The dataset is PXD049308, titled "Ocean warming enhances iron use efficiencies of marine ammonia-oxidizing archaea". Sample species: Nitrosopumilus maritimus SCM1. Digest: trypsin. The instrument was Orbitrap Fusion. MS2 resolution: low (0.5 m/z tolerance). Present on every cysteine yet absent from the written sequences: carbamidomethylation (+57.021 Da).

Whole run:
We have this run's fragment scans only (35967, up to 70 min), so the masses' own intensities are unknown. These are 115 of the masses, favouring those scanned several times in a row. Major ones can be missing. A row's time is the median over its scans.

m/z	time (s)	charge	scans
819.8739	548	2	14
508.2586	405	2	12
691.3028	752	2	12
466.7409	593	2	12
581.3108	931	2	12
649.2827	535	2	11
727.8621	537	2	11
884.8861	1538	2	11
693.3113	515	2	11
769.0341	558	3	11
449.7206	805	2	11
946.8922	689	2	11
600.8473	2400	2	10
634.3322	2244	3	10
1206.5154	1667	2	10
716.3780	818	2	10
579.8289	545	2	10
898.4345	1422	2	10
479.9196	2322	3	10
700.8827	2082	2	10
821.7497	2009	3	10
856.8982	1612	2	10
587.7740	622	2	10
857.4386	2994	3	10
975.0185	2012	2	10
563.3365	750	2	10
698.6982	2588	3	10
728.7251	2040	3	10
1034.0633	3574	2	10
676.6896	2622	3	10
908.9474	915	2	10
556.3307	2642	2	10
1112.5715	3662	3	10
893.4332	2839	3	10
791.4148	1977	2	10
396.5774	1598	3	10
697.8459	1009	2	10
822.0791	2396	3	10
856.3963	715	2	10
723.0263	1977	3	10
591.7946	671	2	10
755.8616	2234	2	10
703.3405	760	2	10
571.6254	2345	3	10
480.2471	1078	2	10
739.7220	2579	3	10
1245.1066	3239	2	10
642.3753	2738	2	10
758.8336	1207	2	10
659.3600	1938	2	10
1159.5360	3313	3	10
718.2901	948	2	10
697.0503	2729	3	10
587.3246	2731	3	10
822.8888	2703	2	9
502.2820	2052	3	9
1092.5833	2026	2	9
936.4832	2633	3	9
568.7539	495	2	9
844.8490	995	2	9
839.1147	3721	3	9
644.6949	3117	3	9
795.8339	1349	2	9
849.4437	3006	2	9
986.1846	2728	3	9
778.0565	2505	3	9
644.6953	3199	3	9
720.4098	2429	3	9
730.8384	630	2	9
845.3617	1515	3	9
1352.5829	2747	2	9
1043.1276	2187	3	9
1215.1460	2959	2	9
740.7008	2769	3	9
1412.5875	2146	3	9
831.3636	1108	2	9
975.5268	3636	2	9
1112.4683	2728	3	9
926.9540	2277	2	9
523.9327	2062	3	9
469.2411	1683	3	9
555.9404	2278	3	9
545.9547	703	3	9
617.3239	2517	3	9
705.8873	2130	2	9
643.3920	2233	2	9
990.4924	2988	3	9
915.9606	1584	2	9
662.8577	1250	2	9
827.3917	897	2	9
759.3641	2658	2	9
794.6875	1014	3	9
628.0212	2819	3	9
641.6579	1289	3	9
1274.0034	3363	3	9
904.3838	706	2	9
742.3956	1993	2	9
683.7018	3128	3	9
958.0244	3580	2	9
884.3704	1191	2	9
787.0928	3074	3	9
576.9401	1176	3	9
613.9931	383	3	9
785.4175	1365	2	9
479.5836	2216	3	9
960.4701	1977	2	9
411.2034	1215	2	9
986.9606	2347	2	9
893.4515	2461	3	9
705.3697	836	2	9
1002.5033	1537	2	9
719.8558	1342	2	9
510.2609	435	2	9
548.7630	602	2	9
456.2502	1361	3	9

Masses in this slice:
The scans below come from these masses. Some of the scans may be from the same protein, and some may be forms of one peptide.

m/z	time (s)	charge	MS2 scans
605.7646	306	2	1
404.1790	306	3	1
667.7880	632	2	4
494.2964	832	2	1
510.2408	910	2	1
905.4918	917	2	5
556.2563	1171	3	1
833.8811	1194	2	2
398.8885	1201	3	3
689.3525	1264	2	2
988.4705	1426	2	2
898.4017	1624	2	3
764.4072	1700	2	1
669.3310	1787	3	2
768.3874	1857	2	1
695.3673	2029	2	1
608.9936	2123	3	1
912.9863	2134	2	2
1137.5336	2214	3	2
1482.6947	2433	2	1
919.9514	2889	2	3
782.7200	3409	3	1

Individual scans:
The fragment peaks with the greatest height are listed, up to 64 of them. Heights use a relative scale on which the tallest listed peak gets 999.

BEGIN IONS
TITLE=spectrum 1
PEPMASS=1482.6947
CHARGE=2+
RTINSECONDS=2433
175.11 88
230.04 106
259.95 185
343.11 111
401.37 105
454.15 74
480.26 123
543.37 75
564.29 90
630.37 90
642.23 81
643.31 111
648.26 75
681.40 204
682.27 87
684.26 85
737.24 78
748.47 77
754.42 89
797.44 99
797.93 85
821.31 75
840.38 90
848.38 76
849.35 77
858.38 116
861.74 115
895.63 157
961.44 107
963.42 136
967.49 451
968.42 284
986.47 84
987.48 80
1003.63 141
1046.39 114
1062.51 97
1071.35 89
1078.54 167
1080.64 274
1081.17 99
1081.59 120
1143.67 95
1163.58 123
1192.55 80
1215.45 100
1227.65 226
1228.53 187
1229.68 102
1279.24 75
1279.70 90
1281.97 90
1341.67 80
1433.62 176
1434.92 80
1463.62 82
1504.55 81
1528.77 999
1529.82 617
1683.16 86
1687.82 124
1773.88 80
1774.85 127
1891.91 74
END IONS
Rank 1: NDLQDGQSYGISGTPGFFIGNDNSGYIK
Confidence: fairly confident, 90%
Fragment ions:
| m/z | ion |
|---|---|
| 1528.77 | y14 |
| 1529.82 | y14 iso1 |
| 967.49 | y9 |
| 968.42 | y9 iso1 |
| 1080.64 | y10 |
| 1227.65 | y11 |
| 681.40 | y6 |
| 1228.53 | y11 iso1 |
| 1078.54 | b10 |
| 480.26 | y4 |
| 1163.58 | a11 |
| 858.38 | b8 |
| 343.11 | b3 |
| 643.31 | b6 |
| 230.04 | b2 |
| 1062.51 | y10-H2O |
| 840.38 | b8-H2O |
| 754.42 | b7-NH3 |
| 682.27 | y6 iso1 |
| 1773.88 | y17 |
| 454.15 | b4-NH3 |

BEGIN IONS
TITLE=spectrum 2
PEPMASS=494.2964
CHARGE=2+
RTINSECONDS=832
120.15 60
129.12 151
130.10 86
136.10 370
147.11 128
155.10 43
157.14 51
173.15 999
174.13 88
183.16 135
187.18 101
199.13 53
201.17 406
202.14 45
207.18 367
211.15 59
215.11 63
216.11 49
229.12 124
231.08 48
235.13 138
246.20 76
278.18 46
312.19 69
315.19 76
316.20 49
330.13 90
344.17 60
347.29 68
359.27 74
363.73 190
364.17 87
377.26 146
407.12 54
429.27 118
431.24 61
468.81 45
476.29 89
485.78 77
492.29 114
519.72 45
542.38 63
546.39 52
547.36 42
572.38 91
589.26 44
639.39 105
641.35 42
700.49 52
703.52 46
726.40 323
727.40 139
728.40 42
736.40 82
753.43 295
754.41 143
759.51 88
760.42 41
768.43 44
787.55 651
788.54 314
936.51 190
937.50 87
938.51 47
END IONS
Rank 1: SISQNVLVK
Confidence: confident, 99%
Fragment ions:
| m/z | ion |
|---|---|
| 173.15 | a2 |
| 787.55 | y7 |
| 201.17 | b2 |
| 788.54 | y7 iso1 |
| 129.12 | y1-H2O |
| 183.16 | b2-H2O |
| 147.11 | y1 |
| 229.12 | y2-NH3 |
| 572.38 | y5 |
| 246.20 | y2 |
| 359.27 | y3 |
| 700.49 | y6 |

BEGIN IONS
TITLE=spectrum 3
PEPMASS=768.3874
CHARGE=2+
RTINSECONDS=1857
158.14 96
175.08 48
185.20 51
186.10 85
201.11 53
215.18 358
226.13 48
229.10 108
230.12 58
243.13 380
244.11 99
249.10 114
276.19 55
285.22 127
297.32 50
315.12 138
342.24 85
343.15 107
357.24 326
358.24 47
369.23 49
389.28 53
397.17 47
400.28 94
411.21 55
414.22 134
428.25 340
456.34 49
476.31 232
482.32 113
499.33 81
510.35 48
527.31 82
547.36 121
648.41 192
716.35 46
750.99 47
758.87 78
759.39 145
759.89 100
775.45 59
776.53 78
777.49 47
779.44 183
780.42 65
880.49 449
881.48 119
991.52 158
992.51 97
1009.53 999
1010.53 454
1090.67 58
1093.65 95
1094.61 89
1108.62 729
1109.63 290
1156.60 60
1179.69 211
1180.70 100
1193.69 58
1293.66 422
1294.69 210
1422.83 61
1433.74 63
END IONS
Rank 1: IENAVETMTASIEK
Confidence: confident, 99%
Fragment ions:
| m/z | ion |
|---|---|
| 1009.53 | y9 |
| 1108.62 | y10 |
| 1010.53 | y9 iso1 |
| 880.49 | y8 |
| 1293.66 | y12 |
| 243.13 | b2 |
| 215.18 | a2 |
| 428.25 | b4 |
| 357.24 | b3 |
| 1109.63 | y10 iso1 |
| 476.31 | y4 |
| 1179.69 | y11 |
| 1294.69 | y12 iso1 |
| 648.41 | y6 |
| 779.44 | y7 |
| 991.52 | y9-H2O |
| 759.39 | p-H2O 2+ |
| 547.36 | y5 |
| 881.48 | y8 iso1 |
| 1180.70 | y11 iso1 |
| 400.28 | a4 |
| 527.31 | b5 |
| 499.33 | a5 |
| 780.42 | y7 iso1 |
| 1422.83 | y13 |
| 1090.67 | y10-H2O |
| 276.19 | y2 |
| 411.21 | b4-NH3 |
| 389.28 | y3 |
| 510.35 | b5-NH3 |
| 226.13 | b2-NH3 |
| 358.24 | b3 iso1 |

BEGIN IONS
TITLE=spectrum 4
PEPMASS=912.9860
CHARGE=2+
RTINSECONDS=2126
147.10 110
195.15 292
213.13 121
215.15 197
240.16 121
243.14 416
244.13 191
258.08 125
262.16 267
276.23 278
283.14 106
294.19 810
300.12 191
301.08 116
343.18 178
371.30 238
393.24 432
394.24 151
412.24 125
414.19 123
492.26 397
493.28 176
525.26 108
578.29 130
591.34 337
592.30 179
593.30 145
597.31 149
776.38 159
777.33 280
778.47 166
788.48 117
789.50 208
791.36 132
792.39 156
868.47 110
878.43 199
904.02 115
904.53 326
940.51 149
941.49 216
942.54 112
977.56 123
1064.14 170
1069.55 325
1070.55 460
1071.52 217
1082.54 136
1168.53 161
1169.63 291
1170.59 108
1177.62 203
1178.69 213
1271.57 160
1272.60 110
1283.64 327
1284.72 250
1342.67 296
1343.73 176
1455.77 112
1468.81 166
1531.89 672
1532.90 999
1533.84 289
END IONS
Rank 1: HGVPSAVSLVSPYLENR
Confidence: fairly confident, 90%
Fragment ions:
| m/z | ion |
|---|---|
| 294.19 | b3 |
| 1531.89 | y14 |
| 195.15 | b2 |
| 276.23 | b3-H2O |
| 1177.62 | y10 |
| 878.43 | y7 |
| 791.36 | y6 |
| 977.56 | y8 |
| 904.02 | p-H2O 2+ |

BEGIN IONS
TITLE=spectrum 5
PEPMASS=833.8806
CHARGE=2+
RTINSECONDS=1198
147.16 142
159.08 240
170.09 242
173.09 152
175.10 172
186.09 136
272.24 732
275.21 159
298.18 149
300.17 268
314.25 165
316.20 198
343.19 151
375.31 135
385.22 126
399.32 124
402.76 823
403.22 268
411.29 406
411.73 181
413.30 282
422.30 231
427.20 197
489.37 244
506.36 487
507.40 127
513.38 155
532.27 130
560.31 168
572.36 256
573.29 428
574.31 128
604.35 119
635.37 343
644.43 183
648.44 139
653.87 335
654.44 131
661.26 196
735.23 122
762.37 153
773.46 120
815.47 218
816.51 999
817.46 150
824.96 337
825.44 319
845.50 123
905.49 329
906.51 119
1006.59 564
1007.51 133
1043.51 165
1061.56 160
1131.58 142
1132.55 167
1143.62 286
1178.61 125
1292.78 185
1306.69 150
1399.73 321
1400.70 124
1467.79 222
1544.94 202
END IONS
Rank 1: DSSAYHTGMLDINSR
Confidence: confident, 99%
Fragment ions:
| m/z | ion |
|---|---|
| 272.24 | b3-H2O |
| 1006.59 | y9 |
| 506.36 | b5-H2O |
| 824.96 | p-H2O 2+ |
| 653.87 | y11 2+ |
| 905.49 | y8 |
| 1143.62 | y10 |
| 572.36 | y10 2+ |
| 489.37 | y4 |
| 661.26 | b6 |
| 175.10 | y1 or a2 |
| 762.37 | b7 |
| 343.19 | b4-H2O |
| 1306.69 | y11 |
| 1007.51 | y9 iso1 |
| 507.40 | b5-H2O iso1 |
| 1178.61 | b11 |
| 906.51 | y8 iso1 |
| 604.35 | y5 |

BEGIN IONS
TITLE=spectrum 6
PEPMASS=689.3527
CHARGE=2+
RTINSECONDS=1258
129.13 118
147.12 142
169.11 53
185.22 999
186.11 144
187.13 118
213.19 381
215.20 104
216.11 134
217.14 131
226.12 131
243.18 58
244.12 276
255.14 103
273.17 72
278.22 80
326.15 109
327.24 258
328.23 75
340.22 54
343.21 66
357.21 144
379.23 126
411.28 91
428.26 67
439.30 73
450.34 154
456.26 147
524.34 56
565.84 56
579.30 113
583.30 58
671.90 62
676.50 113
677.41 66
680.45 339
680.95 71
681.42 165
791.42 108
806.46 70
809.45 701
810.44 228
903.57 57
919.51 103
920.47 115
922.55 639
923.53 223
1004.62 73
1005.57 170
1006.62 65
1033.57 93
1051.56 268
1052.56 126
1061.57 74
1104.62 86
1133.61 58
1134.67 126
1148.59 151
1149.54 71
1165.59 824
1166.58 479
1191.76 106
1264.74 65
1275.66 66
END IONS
Rank 1: LVNELETEATMK
Confidence: confident, 99%
Fragment ions:
| m/z | ion |
|---|---|
| 185.22 | a2 |
| 1165.59 | y10 |
| 809.45 | y7 |
| 922.55 | y8 |
| 1166.58 | y10 iso1 |
| 213.19 | b2 |
| 1051.56 | y9 |
| 327.24 | b3 |
| 810.44 | y7 iso1 |
| 923.53 | y8 iso1 |
| 450.34 | y4 |
| 1148.59 | y10-NH3 |
| 456.26 | b4 |
| 147.12 | y1 |
| 1052.56 | y9 iso1 |
| 379.23 | y3 |
| 129.13 | y1-H2O |
| 579.30 | y5 |
| 791.42 | y7-H2O |
| 1033.57 | y9-H2O |
| 278.22 | y2 |
| 439.30 | b4-NH3 |
| 1149.54 | y10-NH3 iso1 |
| 428.26 | a4 |
| 1264.74 | y11 |
| 583.30 | y10 2+ |

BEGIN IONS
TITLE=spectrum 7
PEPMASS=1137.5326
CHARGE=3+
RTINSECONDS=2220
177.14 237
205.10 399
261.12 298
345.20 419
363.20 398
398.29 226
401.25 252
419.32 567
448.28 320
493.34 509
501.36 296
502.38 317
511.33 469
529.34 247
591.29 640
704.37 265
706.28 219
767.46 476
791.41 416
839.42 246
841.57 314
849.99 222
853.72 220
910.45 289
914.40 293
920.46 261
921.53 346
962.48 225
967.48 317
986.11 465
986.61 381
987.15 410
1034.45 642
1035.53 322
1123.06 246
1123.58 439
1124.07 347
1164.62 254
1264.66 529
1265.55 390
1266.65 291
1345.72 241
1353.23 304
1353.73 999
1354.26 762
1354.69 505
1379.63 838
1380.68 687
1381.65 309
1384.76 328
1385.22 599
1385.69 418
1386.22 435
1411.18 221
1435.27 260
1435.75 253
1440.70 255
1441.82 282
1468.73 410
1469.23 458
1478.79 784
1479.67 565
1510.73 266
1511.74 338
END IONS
Rank 1: GFTGIDDPYEAPEKADLIVDTENESLGDSANK
Confidence: confident, 99%
Fragment ions:
| m/z | ion |
|---|---|
| 1379.63 | y13 |
| 1478.79 | y14 |
| 1354.26 | b25 2+ |
| 1380.68 | y13 iso1 |
| 1034.45 | y10 |
| 591.29 | y6 or b6 |
| 419.32 | y4 |
| 1479.67 | y14 iso1 |
| 1264.66 | y12 |
| 345.20 | b4-H2O |
| 791.41 | y8 |
| 205.10 | b2 |
| 363.20 | b4 |
| 1265.55 | y12 iso1 |
| 1035.53 | y10 iso1 |
| 1353.23 | y25 2+ |
| 261.12 | y2 |
| 910.45 | y17 2+ or b17 2+ |
| 704.37 | y7 |
| 920.46 | y9 |
| 401.25 | y4-H2O |
| 1123.06 | y21 2+ |
| 177.14 | a2 |
| 853.72 | b16 2+ |
| 706.28 | b7 |

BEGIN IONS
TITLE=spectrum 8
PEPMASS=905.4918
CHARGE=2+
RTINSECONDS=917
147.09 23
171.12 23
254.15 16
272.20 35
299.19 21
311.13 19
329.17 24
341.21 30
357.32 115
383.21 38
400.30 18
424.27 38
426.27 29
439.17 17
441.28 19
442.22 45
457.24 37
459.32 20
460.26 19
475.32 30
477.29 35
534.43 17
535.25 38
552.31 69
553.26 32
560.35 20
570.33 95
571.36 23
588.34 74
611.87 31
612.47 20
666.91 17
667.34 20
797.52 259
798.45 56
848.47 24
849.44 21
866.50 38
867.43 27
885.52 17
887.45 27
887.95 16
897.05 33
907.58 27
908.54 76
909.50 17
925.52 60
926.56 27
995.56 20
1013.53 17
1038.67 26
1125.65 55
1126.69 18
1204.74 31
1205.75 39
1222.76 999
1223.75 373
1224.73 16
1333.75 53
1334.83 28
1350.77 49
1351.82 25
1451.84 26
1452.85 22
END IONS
Rank 1: IGTSTQPSIQPNTQPIK
Confidence: confident, 99%
Fragment ions:
| m/z | ion |
|---|---|
| 1222.76 | y11 |
| 1223.75 | y11 iso1 |
| 797.52 | y7 |
| 357.32 | y3 |
| 570.33 | b6-H2O |
| 908.54 | y8-NH3 |
| 588.34 | b6 |
| 925.52 | y8 |
| 798.45 | y7 iso1 |
| 1125.65 | y10 |
| 1333.75 | y12-NH3 |
| 1350.77 | y12 |
| 442.22 | b5-H2O |
| 1205.75 | y11-NH3 |
| 272.20 | b3 |
| 1204.74 | y11-H2O |
| 611.87 | y11 2+ |
| 341.21 | b4-H2O |
| 1334.83 | y12-NH3 iso1 |
| 926.56 | y8 iso1 |
| 907.58 | y8-H2O |
| 1451.84 | y13 |
| 1038.67 | y9 |
| 1351.82 | y12 iso1 |
| 171.12 | b2 |
| 147.09 | y1 |
| 1452.85 | y13 iso1 |
| 560.35 | a6 |
| 667.34 | b7-H2O |
| 995.56 | b10-H2O |
| 1126.69 | y10 iso1 |
| 909.50 | y8-NH3 iso1 |
| 1013.53 | b10 |
| 885.52 | b9 |
| 254.15 | b3-H2O |

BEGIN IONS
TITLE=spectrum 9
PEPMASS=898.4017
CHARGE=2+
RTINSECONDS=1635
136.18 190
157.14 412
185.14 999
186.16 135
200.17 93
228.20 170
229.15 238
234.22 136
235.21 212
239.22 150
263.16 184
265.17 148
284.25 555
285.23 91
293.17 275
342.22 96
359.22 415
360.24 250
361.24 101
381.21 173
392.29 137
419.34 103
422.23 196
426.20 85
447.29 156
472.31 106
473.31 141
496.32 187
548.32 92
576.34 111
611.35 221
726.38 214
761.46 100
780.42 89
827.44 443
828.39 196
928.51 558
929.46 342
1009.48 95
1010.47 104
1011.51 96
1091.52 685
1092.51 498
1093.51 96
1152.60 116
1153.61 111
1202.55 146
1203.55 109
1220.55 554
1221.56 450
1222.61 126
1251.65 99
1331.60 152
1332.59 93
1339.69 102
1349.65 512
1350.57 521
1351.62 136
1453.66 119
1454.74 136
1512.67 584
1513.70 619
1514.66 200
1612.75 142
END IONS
Rank 1: ALVYEEYTTDDDFSK
Confidence: confident, 99%
Fragment ions:
| m/z | ion |
|---|---|
| 185.14 | b2 |
| 1091.52 | y9 |
| 1513.70 | y12 iso1 |
| 1512.67 | y12 |
| 928.51 | y8 |
| 284.25 | b3 |
| 1220.55 | y10 |
| 1350.57 | y11 iso1 |
| 1349.65 | y11 |
| 1092.51 | y9 iso1 |
| 1221.56 | y10 iso1 |
| 827.44 | y7 |
| 157.14 | a2 |
| 929.46 | y8 iso1 |
| 611.35 | y5 |
| 726.38 | y6 |
| 828.39 | y7 iso1 |
| 136.18 | imm. Y |
| 496.32 | y4 |
| 381.21 | y3 |
| 447.29 | b4 |
| 1331.60 | y11-H2O |
| 1202.55 | y10-H2O |
| 234.22 | y2 |
| 576.34 | b5 |
| 419.34 | a4 |
| 548.32 | a5 |

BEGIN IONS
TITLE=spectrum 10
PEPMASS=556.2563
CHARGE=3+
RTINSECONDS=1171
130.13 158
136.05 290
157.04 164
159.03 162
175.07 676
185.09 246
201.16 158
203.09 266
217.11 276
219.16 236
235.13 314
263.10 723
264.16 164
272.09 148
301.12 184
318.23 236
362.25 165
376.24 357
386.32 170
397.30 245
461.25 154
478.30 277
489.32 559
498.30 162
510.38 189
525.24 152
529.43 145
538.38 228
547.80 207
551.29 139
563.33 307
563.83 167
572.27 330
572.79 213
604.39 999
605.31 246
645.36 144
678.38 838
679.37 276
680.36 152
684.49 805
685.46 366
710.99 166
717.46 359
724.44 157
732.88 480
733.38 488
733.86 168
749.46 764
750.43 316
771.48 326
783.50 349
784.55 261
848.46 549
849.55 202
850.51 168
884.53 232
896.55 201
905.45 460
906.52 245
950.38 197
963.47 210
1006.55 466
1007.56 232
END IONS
Same neutral mass as scan 5, in a different charge state and at about the same time. The peaks in common include that scan's y4, y5, y8, y9 and y10 2+.
Rank 1: DSSAYHTGMLDINSR
Confidence: confident, 99%
Fragment ions:
| m/z | ion |
|---|---|
| 604.39 | y5 |
| 175.07 | y1 or a2 |
| 489.32 | y4 |
| 848.46 | y7 |
| 732.88 | y13 2+ |
| 1006.55 | y9 |
| 905.45 | y8 |
| 717.46 | y6 |
| 376.24 | y3 |
| 572.27 | y10 2+ |
| 136.05 | imm. Y |
| 203.09 | b2 |
| 605.31 | y5 iso1 |
| 185.09 | b2-H2O |
| 906.52 | y8 iso1 |
| 1007.56 | y9 iso1 |
| 849.55 | y7 iso1 |
| 950.38 | b9 |
| 272.09 | b3-H2O |

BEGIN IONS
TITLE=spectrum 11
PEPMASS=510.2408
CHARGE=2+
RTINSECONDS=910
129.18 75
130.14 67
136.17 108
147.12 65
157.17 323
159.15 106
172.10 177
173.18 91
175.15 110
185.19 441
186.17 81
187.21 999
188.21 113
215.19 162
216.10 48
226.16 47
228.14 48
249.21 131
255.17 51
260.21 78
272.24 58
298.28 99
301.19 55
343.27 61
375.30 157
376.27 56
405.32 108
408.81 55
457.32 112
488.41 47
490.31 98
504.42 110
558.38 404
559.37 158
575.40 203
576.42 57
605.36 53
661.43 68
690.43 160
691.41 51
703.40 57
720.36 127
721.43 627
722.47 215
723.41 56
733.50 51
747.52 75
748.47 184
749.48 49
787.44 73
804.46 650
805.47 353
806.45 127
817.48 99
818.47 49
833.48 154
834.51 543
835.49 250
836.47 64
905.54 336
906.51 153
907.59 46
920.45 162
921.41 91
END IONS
Rank 1: VSIDDDPMK
Confidence: confident, 99%
Fragment ions:
| m/z | ion |
|---|---|
| 187.21 | b2 |
| 920.45 | y8 |
| 375.30 | y3 |
| 833.48 | y7 |
| 720.36 | y6 |
| 159.15 | a2 |
| 490.31 | y4 |
| 921.41 | y8 iso1 |
| 260.21 | y2-H2O |
| 129.18 | y1-H2O |
| 147.12 | y1 |
| 272.24 | a3 |
| 703.40 | y6-NH3 |
| 376.27 | y3 iso1 |
| 605.36 | y5 |

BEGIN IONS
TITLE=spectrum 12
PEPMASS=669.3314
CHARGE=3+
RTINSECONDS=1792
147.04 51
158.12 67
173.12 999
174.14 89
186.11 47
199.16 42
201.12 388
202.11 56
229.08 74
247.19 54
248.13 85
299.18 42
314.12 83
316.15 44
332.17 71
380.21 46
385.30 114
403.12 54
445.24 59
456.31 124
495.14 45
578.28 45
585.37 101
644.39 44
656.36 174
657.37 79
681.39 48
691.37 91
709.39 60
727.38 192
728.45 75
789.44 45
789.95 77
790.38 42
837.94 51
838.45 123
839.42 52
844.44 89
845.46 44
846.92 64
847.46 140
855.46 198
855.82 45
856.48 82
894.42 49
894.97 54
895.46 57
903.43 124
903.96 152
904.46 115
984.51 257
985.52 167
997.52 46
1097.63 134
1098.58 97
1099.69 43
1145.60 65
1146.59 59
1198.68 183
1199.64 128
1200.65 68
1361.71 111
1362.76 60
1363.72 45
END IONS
Rank 1: SIIDSEYTLEQAAEAHTK
Confidence: confident, 99%
Fragment ions:
| m/z | ion |
|---|---|
| 173.12 | a2 |
| 201.12 | b2 |
| 984.51 | y9 |
| 855.46 | y8 |
| 727.38 | y7 |
| 1198.68 | y11 |
| 656.36 | y6 |
| 985.52 | y9 iso1 |
| 1097.63 | y10 |
| 1199.64 | y11 iso1 |
| 903.43 | y16 2+ |
| 456.31 | y4 |
| 385.30 | y3 |
| 1361.71 | y12 |
| 585.37 | y5 |
| 1098.58 | y10 iso1 |
| 248.13 | y2 |
| 314.12 | b3 |
| 657.37 | y6 iso1 |
| 728.45 | y7 iso1 |
| 846.92 | y15 2+ |
| 1362.76 | y12 iso1 |
| 709.39 | y7-H2O |
| 837.94 | y15-H2O 2+ |
| 147.04 | y1 |
| 894.42 | y16-H2O 2+ |
| 681.39 | y12 2+ |
| 789.44 | y14 2+ |

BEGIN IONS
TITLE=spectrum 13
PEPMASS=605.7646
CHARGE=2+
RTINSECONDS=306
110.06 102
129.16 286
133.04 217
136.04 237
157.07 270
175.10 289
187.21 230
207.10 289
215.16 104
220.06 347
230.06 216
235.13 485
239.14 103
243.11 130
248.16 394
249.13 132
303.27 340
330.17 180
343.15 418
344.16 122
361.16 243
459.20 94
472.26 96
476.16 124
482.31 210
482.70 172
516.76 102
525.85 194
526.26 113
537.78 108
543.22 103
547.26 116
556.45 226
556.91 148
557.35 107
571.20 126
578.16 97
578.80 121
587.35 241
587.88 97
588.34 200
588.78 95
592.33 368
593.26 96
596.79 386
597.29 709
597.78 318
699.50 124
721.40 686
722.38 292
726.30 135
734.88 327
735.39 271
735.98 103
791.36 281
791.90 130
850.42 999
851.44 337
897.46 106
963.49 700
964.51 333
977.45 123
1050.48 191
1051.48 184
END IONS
Rank 1: CSLEECEKR
Confidence: confident, 99%
Fragment ions:
| m/z | ion |
|---|---|
| 850.42 | y6 |
| 963.49 | y7 |
| 721.40 | y5 |
| 343.15 | b3-H2O |
| 248.16 | b2 |
| 596.79 | p-H2O 2+ |
| 592.33 | y4 |
| 220.06 | a2 |
| 303.27 | y2 |
| 851.44 | y6 iso1 |
| 964.51 | y7 iso1 |
| 722.38 | y5 iso1 |
| 175.10 | y1 |
| 157.07 | y1-H2O |
| 361.16 | b3 |
| 133.04 | a1 |
| 230.06 | b2-H2O |
| 482.31 | y7 2+ |
| 525.85 | y8 2+ |
| 1050.48 | y8 |
| 472.26 | b4-H2O |
| 593.26 | y4 iso1 |

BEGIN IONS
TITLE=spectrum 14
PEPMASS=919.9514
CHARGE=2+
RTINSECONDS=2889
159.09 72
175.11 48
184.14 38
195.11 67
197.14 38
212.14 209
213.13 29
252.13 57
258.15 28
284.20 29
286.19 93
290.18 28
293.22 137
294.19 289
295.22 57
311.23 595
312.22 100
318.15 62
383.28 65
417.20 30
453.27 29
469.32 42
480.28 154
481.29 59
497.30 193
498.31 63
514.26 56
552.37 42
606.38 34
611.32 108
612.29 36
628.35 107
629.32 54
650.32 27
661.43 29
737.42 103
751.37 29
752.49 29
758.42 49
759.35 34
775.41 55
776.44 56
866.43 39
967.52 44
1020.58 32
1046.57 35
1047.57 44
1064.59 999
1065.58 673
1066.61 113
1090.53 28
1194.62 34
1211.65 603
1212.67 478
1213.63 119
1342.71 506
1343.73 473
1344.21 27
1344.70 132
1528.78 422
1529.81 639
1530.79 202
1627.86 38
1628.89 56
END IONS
Rank 1: NPVWMFPTESTNFLR
Confidence: confident, 99%
Fragment ions:
| m/z | ion |
|---|---|
| 1064.59 | y9 |
| 1065.58 | y9 iso1 |
| 1211.65 | y10 |
| 311.23 | b3 |
| 1342.71 | y11 |
| 1212.67 | y10 iso1 |
| 1343.73 | y11 iso1 |
| 1528.78 | y12 |
| 294.19 | b3-NH3 |
| 212.14 | b2 |
| 497.30 | b4 |
| 480.28 | b4-NH3 |
| 293.22 | b3-H2O |
| 611.32 | b5-NH3 |
| 628.35 | b5 |
| 737.42 | y6 |
| 159.09 | imm. W |
| 195.11 | b2-NH3 |
| 498.31 | b4 iso1 |
| 481.29 | b4-NH3 iso1 |
| 775.41 | b6 |
| 629.32 | b5 iso1 |
| 758.42 | b6-NH3 |
| 175.11 | y1 |
| 967.52 | y8 |
| 1047.57 | y9-NH3 |
| 469.32 | a4 |
| 866.43 | y7 |
| 1627.86 | y13 |
| 184.14 | a2 |
| 612.29 | b5-NH3 iso1 |
| 1046.57 | y9-H2O |
| 1194.62 | y10-NH3 |
| 606.38 | y10 2+ |
| 650.32 | y5 |

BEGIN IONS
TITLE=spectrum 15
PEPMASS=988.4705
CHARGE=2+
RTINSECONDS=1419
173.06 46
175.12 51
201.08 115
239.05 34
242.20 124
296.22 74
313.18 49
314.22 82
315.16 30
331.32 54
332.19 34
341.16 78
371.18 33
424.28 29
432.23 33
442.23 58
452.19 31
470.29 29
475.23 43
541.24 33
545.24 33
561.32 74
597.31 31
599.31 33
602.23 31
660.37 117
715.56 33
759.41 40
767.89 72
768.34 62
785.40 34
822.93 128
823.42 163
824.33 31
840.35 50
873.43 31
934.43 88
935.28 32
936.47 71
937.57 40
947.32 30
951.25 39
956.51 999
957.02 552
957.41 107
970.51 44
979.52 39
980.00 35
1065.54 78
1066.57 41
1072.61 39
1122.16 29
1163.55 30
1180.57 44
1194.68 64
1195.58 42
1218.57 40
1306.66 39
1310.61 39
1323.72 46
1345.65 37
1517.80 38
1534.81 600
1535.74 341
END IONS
Rank 1: EALQPNEEELYVEEQR
Confidence: confident, 99%
Fragment ions:
| m/z | ion |
|---|---|
| 1534.81 | y12 |
| 1535.74 | y12 iso1 |
| 823.42 | y6 |
| 822.93 | y13-H2O 2+ |
| 660.37 | y5 |
| 201.08 | b2 |
| 314.22 | b3 |
| 1065.54 | y8 |
| 296.22 | b3-H2O |
| 561.32 | y4 |
| 767.89 | y12 2+ |
| 936.47 | y7 |
| 1194.68 | y9 |
| 442.23 | b4 |
| 175.12 | y1 |
| 1323.72 | y10 |
| 173.06 | a2 |
| 1195.58 | y9 iso1 |
| 1066.57 | y8 iso1 |
| 937.57 | y7 iso1 |
| 979.52 | p-H2O 2+ |
| 1306.66 | y10-NH3 |
| 432.23 | y3 |
| 824.33 | y6 iso1 |
| 424.28 | b4-H2O |

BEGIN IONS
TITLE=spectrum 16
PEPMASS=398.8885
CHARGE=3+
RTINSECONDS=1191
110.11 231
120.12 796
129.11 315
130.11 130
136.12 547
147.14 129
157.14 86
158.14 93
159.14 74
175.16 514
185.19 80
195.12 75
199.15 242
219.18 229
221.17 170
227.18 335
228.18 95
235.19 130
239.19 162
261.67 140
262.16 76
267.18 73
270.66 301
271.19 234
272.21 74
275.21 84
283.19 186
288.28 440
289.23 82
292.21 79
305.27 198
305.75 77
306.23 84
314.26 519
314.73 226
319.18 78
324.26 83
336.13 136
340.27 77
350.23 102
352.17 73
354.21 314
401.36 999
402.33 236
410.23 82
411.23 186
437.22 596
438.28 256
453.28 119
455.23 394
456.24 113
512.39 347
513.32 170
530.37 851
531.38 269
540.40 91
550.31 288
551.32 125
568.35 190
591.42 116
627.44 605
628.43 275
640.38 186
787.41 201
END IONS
Rank 1: SEHTIPEILR
Confidence: confident, 99%
Fragment ions:
| m/z | ion |
|---|---|
| 401.36 | y3 |
| 530.37 | y4 |
| 627.44 | y5 |
| 437.22 | b4-H2O |
| 314.26 | y5 2+ |
| 175.16 | y1 |
| 288.28 | y2 |
| 455.23 | b4 |
| 354.21 | b3 |
| 550.31 | b5-H2O |
| 628.43 | y5 iso1 |
| 531.38 | y4 iso1 |
| 199.15 | b2-H2O |
| 402.33 | y3 iso1 |
| 271.19 | y2-NH3 |
| 110.11 | imm. H |
| 568.35 | b5 |
| 336.13 | b3-H2O |
| 551.32 | b5-H2O iso1 |
| 456.24 | b4 iso1 |
| 158.14 | y1-NH3 |
| 157.14 | y1-H2O |
| 324.26 | b6-H2O 2+ |

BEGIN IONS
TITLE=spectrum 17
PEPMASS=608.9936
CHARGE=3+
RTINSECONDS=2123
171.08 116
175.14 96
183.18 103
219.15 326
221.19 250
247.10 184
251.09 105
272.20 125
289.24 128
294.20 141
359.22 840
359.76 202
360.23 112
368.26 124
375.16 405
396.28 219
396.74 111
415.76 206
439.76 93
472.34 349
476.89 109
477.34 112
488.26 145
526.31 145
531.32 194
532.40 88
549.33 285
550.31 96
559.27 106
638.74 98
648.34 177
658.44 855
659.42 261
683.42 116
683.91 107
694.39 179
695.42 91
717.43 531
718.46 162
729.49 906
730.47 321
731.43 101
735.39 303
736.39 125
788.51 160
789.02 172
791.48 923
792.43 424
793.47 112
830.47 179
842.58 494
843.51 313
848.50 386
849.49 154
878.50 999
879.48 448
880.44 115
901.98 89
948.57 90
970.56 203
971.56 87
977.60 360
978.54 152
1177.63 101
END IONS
The same neutral mass as scan 4, at another charge and at about the same time. The peaks in common include scan 4's b3, y6, y7, y8 and y10.
Rank 1: HGVPSAVSLVSPYLENR
Confidence: confident, 99%
Fragment ions:
| m/z | ion |
|---|---|
| 878.50 | y7 |
| 791.48 | y6 |
| 359.22 | b8-H2O 2+ |
| 717.43 | b8-H2O or y13 2+ |
| 879.48 | y7 iso1 |
| 792.43 | y6 iso1 |
| 848.50 | b9 |
| 977.60 | y8 |
| 735.39 | b8 |
| 549.33 | b6 |
| 396.28 | y6 2+ |
| 415.76 | b9-H2O 2+ |
| 531.32 | y4 |
| 830.47 | b9-H2O |
| 694.39 | y5 |
| 648.34 | b7 or b13 2+ |
| 849.49 | b9 iso1 |
| 978.54 | y8 iso1 |
| 294.20 | b3 |
| 289.24 | y2 |
| 736.39 | b8 iso1 |
| 272.20 | y2-NH3 |
| 368.26 | b8 2+ |
| 1177.63 | y10 |
| 175.14 | y1 |
| 550.31 | b6 iso1 |
| 439.76 | y7 2+ |
| 695.42 | y5 iso1 |
| 532.40 | y4 iso1 |

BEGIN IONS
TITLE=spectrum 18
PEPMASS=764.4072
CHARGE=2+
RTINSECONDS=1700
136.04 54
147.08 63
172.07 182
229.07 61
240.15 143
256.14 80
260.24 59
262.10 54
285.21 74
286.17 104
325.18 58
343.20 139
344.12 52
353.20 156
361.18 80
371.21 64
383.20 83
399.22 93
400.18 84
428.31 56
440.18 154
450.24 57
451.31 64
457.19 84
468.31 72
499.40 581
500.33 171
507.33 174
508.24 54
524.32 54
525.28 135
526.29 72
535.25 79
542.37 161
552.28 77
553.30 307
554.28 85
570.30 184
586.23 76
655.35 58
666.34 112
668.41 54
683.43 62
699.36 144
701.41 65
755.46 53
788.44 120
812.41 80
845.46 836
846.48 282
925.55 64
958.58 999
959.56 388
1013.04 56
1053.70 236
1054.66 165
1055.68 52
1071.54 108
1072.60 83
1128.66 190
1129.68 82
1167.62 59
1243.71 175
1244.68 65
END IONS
Rank 1: GNLDGIIGSSDPAAIK
Confidence: confident, 99%
Fragment ions:
| m/z | ion |
|---|---|
| 958.58 | y10 |
| 845.46 | y9 |
| 499.40 | y5 |
| 959.56 | y10 iso1 |
| 553.30 | b6-NH3 |
| 846.48 | y9 iso1 |
| 1053.70 | y11-H2O |
| 1128.66 | y12 |
| 570.30 | b6 |
| 172.07 | b2 |
| 1243.71 | y13 |
| 500.33 | y5 iso1 |
| 1054.66 | y11-H2O iso1 |
| 542.37 | a6 |
| 440.18 | b5-NH3 |
| 788.44 | y8 |
| 666.34 | b7-NH3 |
| 1071.54 | y11 |
| 554.28 | b6-NH3 iso1 |
| 400.18 | b4 |
| 457.19 | b5 |
| 1072.60 | y11 iso1 |
| 383.20 | b4-NH3 |
| 1129.68 | y12 iso1 |
| 552.28 | b6-H2O |
| 285.21 | b3 |
| 1244.68 | y13 iso1 |
| 701.41 | y7 |
| 147.08 | y1 |
| 260.24 | y2 |
| 655.35 | a7 |
| 755.46 | p-H2O 2+ |

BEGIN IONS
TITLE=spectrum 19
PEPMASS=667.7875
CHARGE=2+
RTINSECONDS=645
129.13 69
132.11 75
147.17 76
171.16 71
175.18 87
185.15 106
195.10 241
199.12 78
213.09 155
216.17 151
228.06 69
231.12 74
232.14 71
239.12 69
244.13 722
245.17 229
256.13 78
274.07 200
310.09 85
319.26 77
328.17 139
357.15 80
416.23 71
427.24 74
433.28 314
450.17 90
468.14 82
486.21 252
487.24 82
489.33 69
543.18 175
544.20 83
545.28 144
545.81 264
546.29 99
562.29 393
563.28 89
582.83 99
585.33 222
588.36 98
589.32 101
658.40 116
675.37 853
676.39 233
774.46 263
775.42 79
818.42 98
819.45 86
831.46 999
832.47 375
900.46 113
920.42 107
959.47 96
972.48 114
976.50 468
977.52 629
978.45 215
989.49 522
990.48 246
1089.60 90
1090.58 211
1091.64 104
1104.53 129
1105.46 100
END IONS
Rank 1: no reliable match

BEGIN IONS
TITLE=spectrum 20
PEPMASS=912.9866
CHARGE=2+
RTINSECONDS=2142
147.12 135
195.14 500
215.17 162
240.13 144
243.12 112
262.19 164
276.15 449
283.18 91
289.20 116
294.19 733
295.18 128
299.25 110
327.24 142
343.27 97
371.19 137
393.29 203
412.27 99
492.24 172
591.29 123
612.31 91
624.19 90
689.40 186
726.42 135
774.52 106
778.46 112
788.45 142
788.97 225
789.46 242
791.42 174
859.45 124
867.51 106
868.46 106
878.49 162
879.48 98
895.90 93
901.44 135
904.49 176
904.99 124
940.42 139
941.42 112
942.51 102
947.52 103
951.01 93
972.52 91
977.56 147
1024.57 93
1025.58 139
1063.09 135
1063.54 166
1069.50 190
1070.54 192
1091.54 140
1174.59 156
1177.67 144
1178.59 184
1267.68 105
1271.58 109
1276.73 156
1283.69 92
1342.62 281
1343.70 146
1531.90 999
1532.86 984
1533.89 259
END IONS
The same neutral mass as scan 17, at another charge and at about the same time. The peaks in common include scan 17's b3, y2, y6, y7, y8 and y10.
Rank 1: HGVPSAVSLVSPYLENR
Confidence: confident, 99%
Fragment ions:
| m/z | ion |
|---|---|
| 1531.90 | y14 |
| 1532.86 | y14 iso1 |
| 294.19 | b3 |
| 195.14 | b2 |
| 276.15 | b3-H2O |
| 791.42 | y6 |
| 878.49 | y7 |
| 1276.73 | y11 or b13-H2O |
| 977.56 | y8 |
| 1177.67 | y10 |
| 289.20 | y2 |
| 947.52 | b10 |
| 879.48 | y7 iso1 |

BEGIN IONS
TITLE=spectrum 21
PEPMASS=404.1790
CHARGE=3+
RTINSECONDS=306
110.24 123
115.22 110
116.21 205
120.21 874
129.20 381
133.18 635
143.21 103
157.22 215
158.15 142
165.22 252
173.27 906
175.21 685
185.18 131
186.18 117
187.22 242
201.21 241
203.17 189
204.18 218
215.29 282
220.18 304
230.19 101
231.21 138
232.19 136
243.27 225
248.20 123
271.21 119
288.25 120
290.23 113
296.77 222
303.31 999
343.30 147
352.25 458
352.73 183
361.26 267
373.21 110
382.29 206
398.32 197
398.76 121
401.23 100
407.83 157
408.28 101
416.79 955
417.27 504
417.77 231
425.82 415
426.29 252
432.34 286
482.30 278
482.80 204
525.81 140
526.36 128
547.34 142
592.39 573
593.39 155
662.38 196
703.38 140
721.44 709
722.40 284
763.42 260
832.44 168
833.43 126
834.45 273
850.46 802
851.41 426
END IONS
Same neutral mass as scan 13, at another charge and at about the same time. The peaks in common include that scan's b2, y1, y2, y4, y5, y6, y7 2+ and y8 2+.
Rank 1: CSLEECEKR
Confidence: confident, 99%
Fragment ions:
| m/z | ion |
|---|---|
| 303.31 | y2 |
| 850.46 | y6 |
| 721.44 | y5 |
| 175.21 | y1 |
| 133.18 | a1 |
| 592.39 | y4 |
| 851.41 | y6 iso1 |
| 425.82 | y6 2+ |
| 220.18 | a2 |
| 432.34 | y3 |
| 722.40 | y5 iso1 |
| 482.30 | y7 2+ |
| 361.26 | b3 or y5 2+ |
| 296.77 | y4 2+ |
| 157.22 | y1-H2O |
| 398.32 | p-H2O 3+ |
| 593.39 | y4 iso1 |
| 525.81 | y8 2+ |
| 248.20 | b2 |

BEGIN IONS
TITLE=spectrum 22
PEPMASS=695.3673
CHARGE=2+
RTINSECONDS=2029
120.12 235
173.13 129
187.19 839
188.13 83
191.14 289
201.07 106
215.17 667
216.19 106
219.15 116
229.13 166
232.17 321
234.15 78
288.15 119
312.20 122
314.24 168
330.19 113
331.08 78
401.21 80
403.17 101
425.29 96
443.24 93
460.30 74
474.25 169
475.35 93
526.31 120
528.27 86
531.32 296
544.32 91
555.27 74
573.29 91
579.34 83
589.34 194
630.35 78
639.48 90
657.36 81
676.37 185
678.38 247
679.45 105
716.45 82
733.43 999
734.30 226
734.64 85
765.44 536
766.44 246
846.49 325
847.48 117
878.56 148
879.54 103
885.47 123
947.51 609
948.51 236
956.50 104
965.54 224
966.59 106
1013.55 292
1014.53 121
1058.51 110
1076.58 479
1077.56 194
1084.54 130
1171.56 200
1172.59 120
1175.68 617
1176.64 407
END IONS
Rank 1: TIVETLGSELDGR
Confidence: confident, 99%
Fragment ions:
| m/z | ion |
|---|---|
| 733.43 | y7 |
| 187.19 | a2 |
| 215.17 | b2 |
| 1175.68 | y11 |
| 947.51 | y9 |
| 1076.58 | y10 |
| 1176.64 | y11 iso1 |
| 846.49 | y8 |
| 232.17 | y2 |
| 948.51 | y9 iso1 |
| 734.30 | y7 iso1 |
| 1077.56 | y10 iso1 |
| 589.34 | y5 |
| 676.37 | y6 |
| 474.25 | y9 2+ |
| 314.24 | b3 |
| 526.31 | b5-H2O |
| 847.48 | y8 iso1 |
| 330.19 | y3-NH3 |
| 1058.51 | y10-H2O |
| 425.29 | b4-H2O |
| 443.24 | b4 or y4-NH3 |
| 544.32 | b5 |
| 639.48 | b6-H2O |
| 657.36 | b6 |
| 460.30 | y4 |

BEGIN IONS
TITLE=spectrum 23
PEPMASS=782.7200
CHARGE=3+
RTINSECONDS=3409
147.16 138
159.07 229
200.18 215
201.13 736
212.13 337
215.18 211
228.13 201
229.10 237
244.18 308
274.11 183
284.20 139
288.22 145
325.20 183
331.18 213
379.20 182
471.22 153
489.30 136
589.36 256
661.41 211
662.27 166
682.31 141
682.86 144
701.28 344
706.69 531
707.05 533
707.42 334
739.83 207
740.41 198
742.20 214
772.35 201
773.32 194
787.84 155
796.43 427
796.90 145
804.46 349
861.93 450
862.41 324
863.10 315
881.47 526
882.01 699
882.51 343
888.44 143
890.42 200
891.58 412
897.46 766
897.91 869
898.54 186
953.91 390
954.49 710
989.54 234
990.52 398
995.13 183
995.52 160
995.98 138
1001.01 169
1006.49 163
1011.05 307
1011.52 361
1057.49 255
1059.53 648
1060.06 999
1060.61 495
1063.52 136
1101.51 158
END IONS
Rank 1: DIPNLAMLDGDELREWFSPK
Confidence: confident, 99%
Fragment ions:
| m/z | ion |
|---|---|
| 897.91 | y15 2+ |
| 201.13 | a2 |
| 1059.53 | y18 2+ |
| 707.05 | y18 3+ |
| 861.93 | y14 2+ |
| 796.43 | y13 2+ |
| 953.91 | y16 2+ |
| 244.18 | y2 |
| 1011.05 | y17 2+ |
| 229.10 | b2 |
| 159.07 | imm. W |
| 331.18 | y3 |
| 739.83 | y12 2+ |
| 682.31 | y11 2+ |
| 147.16 | y1 |

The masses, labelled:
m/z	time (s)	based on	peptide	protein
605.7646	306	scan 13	CSLEECEKR	Adenylyl-sulfate kinase (A9A514)
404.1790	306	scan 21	CSLEECEKR	Adenylyl-sulfate kinase (A9A514)
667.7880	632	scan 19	unknown	-
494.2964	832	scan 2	SISQNVLVK	Uncharacterized protein (A9A2G2)
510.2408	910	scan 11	VSIDDDPMK	DSBA oxidoreductase (A9A1N9)
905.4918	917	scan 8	IGTSTQPSIQPNTQPIK	DSBA oxidoreductase (A9A1N9)
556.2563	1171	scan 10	DSSAYHTGMLDINSR	Glycosyl transferase family 2 (A9A5E1)
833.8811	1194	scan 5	DSSAYHTGMLDINSR	Glycosyl transferase family 2 (A9A5E1)
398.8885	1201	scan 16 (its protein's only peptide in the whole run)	SEHTIPEILR	Uncharacterized protein (A9A638) (rests on one peptide)
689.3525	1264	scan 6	LVNELETEATMK	Uncharacterized protein (A9A2G2)
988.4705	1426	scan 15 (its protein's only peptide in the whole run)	EALQPNEEELYVEEQR	Carboxypeptidase regulatory-like domain-containing protein (A9A4D0) (rests on one peptide)
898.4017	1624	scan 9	ALVYEEYTTDDDFSK	Alcohol dehydrogenase zinc-binding domain protein (A9A5Y3)
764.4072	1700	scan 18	GNLDGIIGSSDPAAIK	Glycosyl transferase family 2 (A9A5E1)
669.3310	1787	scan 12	SIIDSEYTLEQAAEAHTK	Alcohol dehydrogenase zinc-binding domain protein (A9A5Y3)
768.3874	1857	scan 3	IENAVETMTASIEK	Glycosyl transferase family 2 (A9A5E1)
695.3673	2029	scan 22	TIVETLGSELDGR	Uncharacterized protein (A9A2G2)
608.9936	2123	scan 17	HGVPSAVSLVSPYLENR	Adenylyl-sulfate kinase (A9A514)
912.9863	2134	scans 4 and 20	HGVPSAVSLVSPYLENR	Adenylyl-sulfate kinase (A9A514)
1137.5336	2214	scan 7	GFTGIDDPYEAPEKADLIVDTENESLGDSANK	Adenylyl-sulfate kinase (A9A514)
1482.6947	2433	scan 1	NDLQDGQSYGISGTPGFFIGNDNSGYIK	DSBA oxidoreductase (A9A1N9)
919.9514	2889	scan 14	NPVWMFPTESTNFLR	Glycosyl transferase family 2 (A9A5E1)
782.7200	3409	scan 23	DIPNLAMLDGDELREWFSPK	Adenylyl-sulfate kinase (A9A514)

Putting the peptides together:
- Scans 1, 8 and 11: 3 peptides of DSBA oxidoreductase (Nmar_1658, A9A1N9). These scans cover residues 63-88 and 216-243 of its 263 residues.
- Scans 2, 6 and 22: 3 peptides of Uncharacterized protein (Nmar_1305, A9A2G2). These scans cover residues 31-51 and 75-87 of its 199 residues.
- Scans 3, 5, 10, 14 and 18: 4 peptides of Glycosyl transferase family 2 (Nmar_0444, A9A5E1). These scans cover residues 539-554, 585-613 and 620-634 of its 688 residues.
- Scans 4, 7, 13, 17, 20, 21 and 23: 4 peptides of Adenylyl-sulfate kinase (Nmar_0023, A9A514). These scans cover residues 34-53, 77-93, 113-121 and 137-168 of its 179 residues.
- Scans 9 and 12: 2 peptides of Alcohol dehydrogenase zinc-binding domain protein (Nmar_1565, A9A5Y3). These scans cover residues 7-21 and 328-345 of its 361 residues.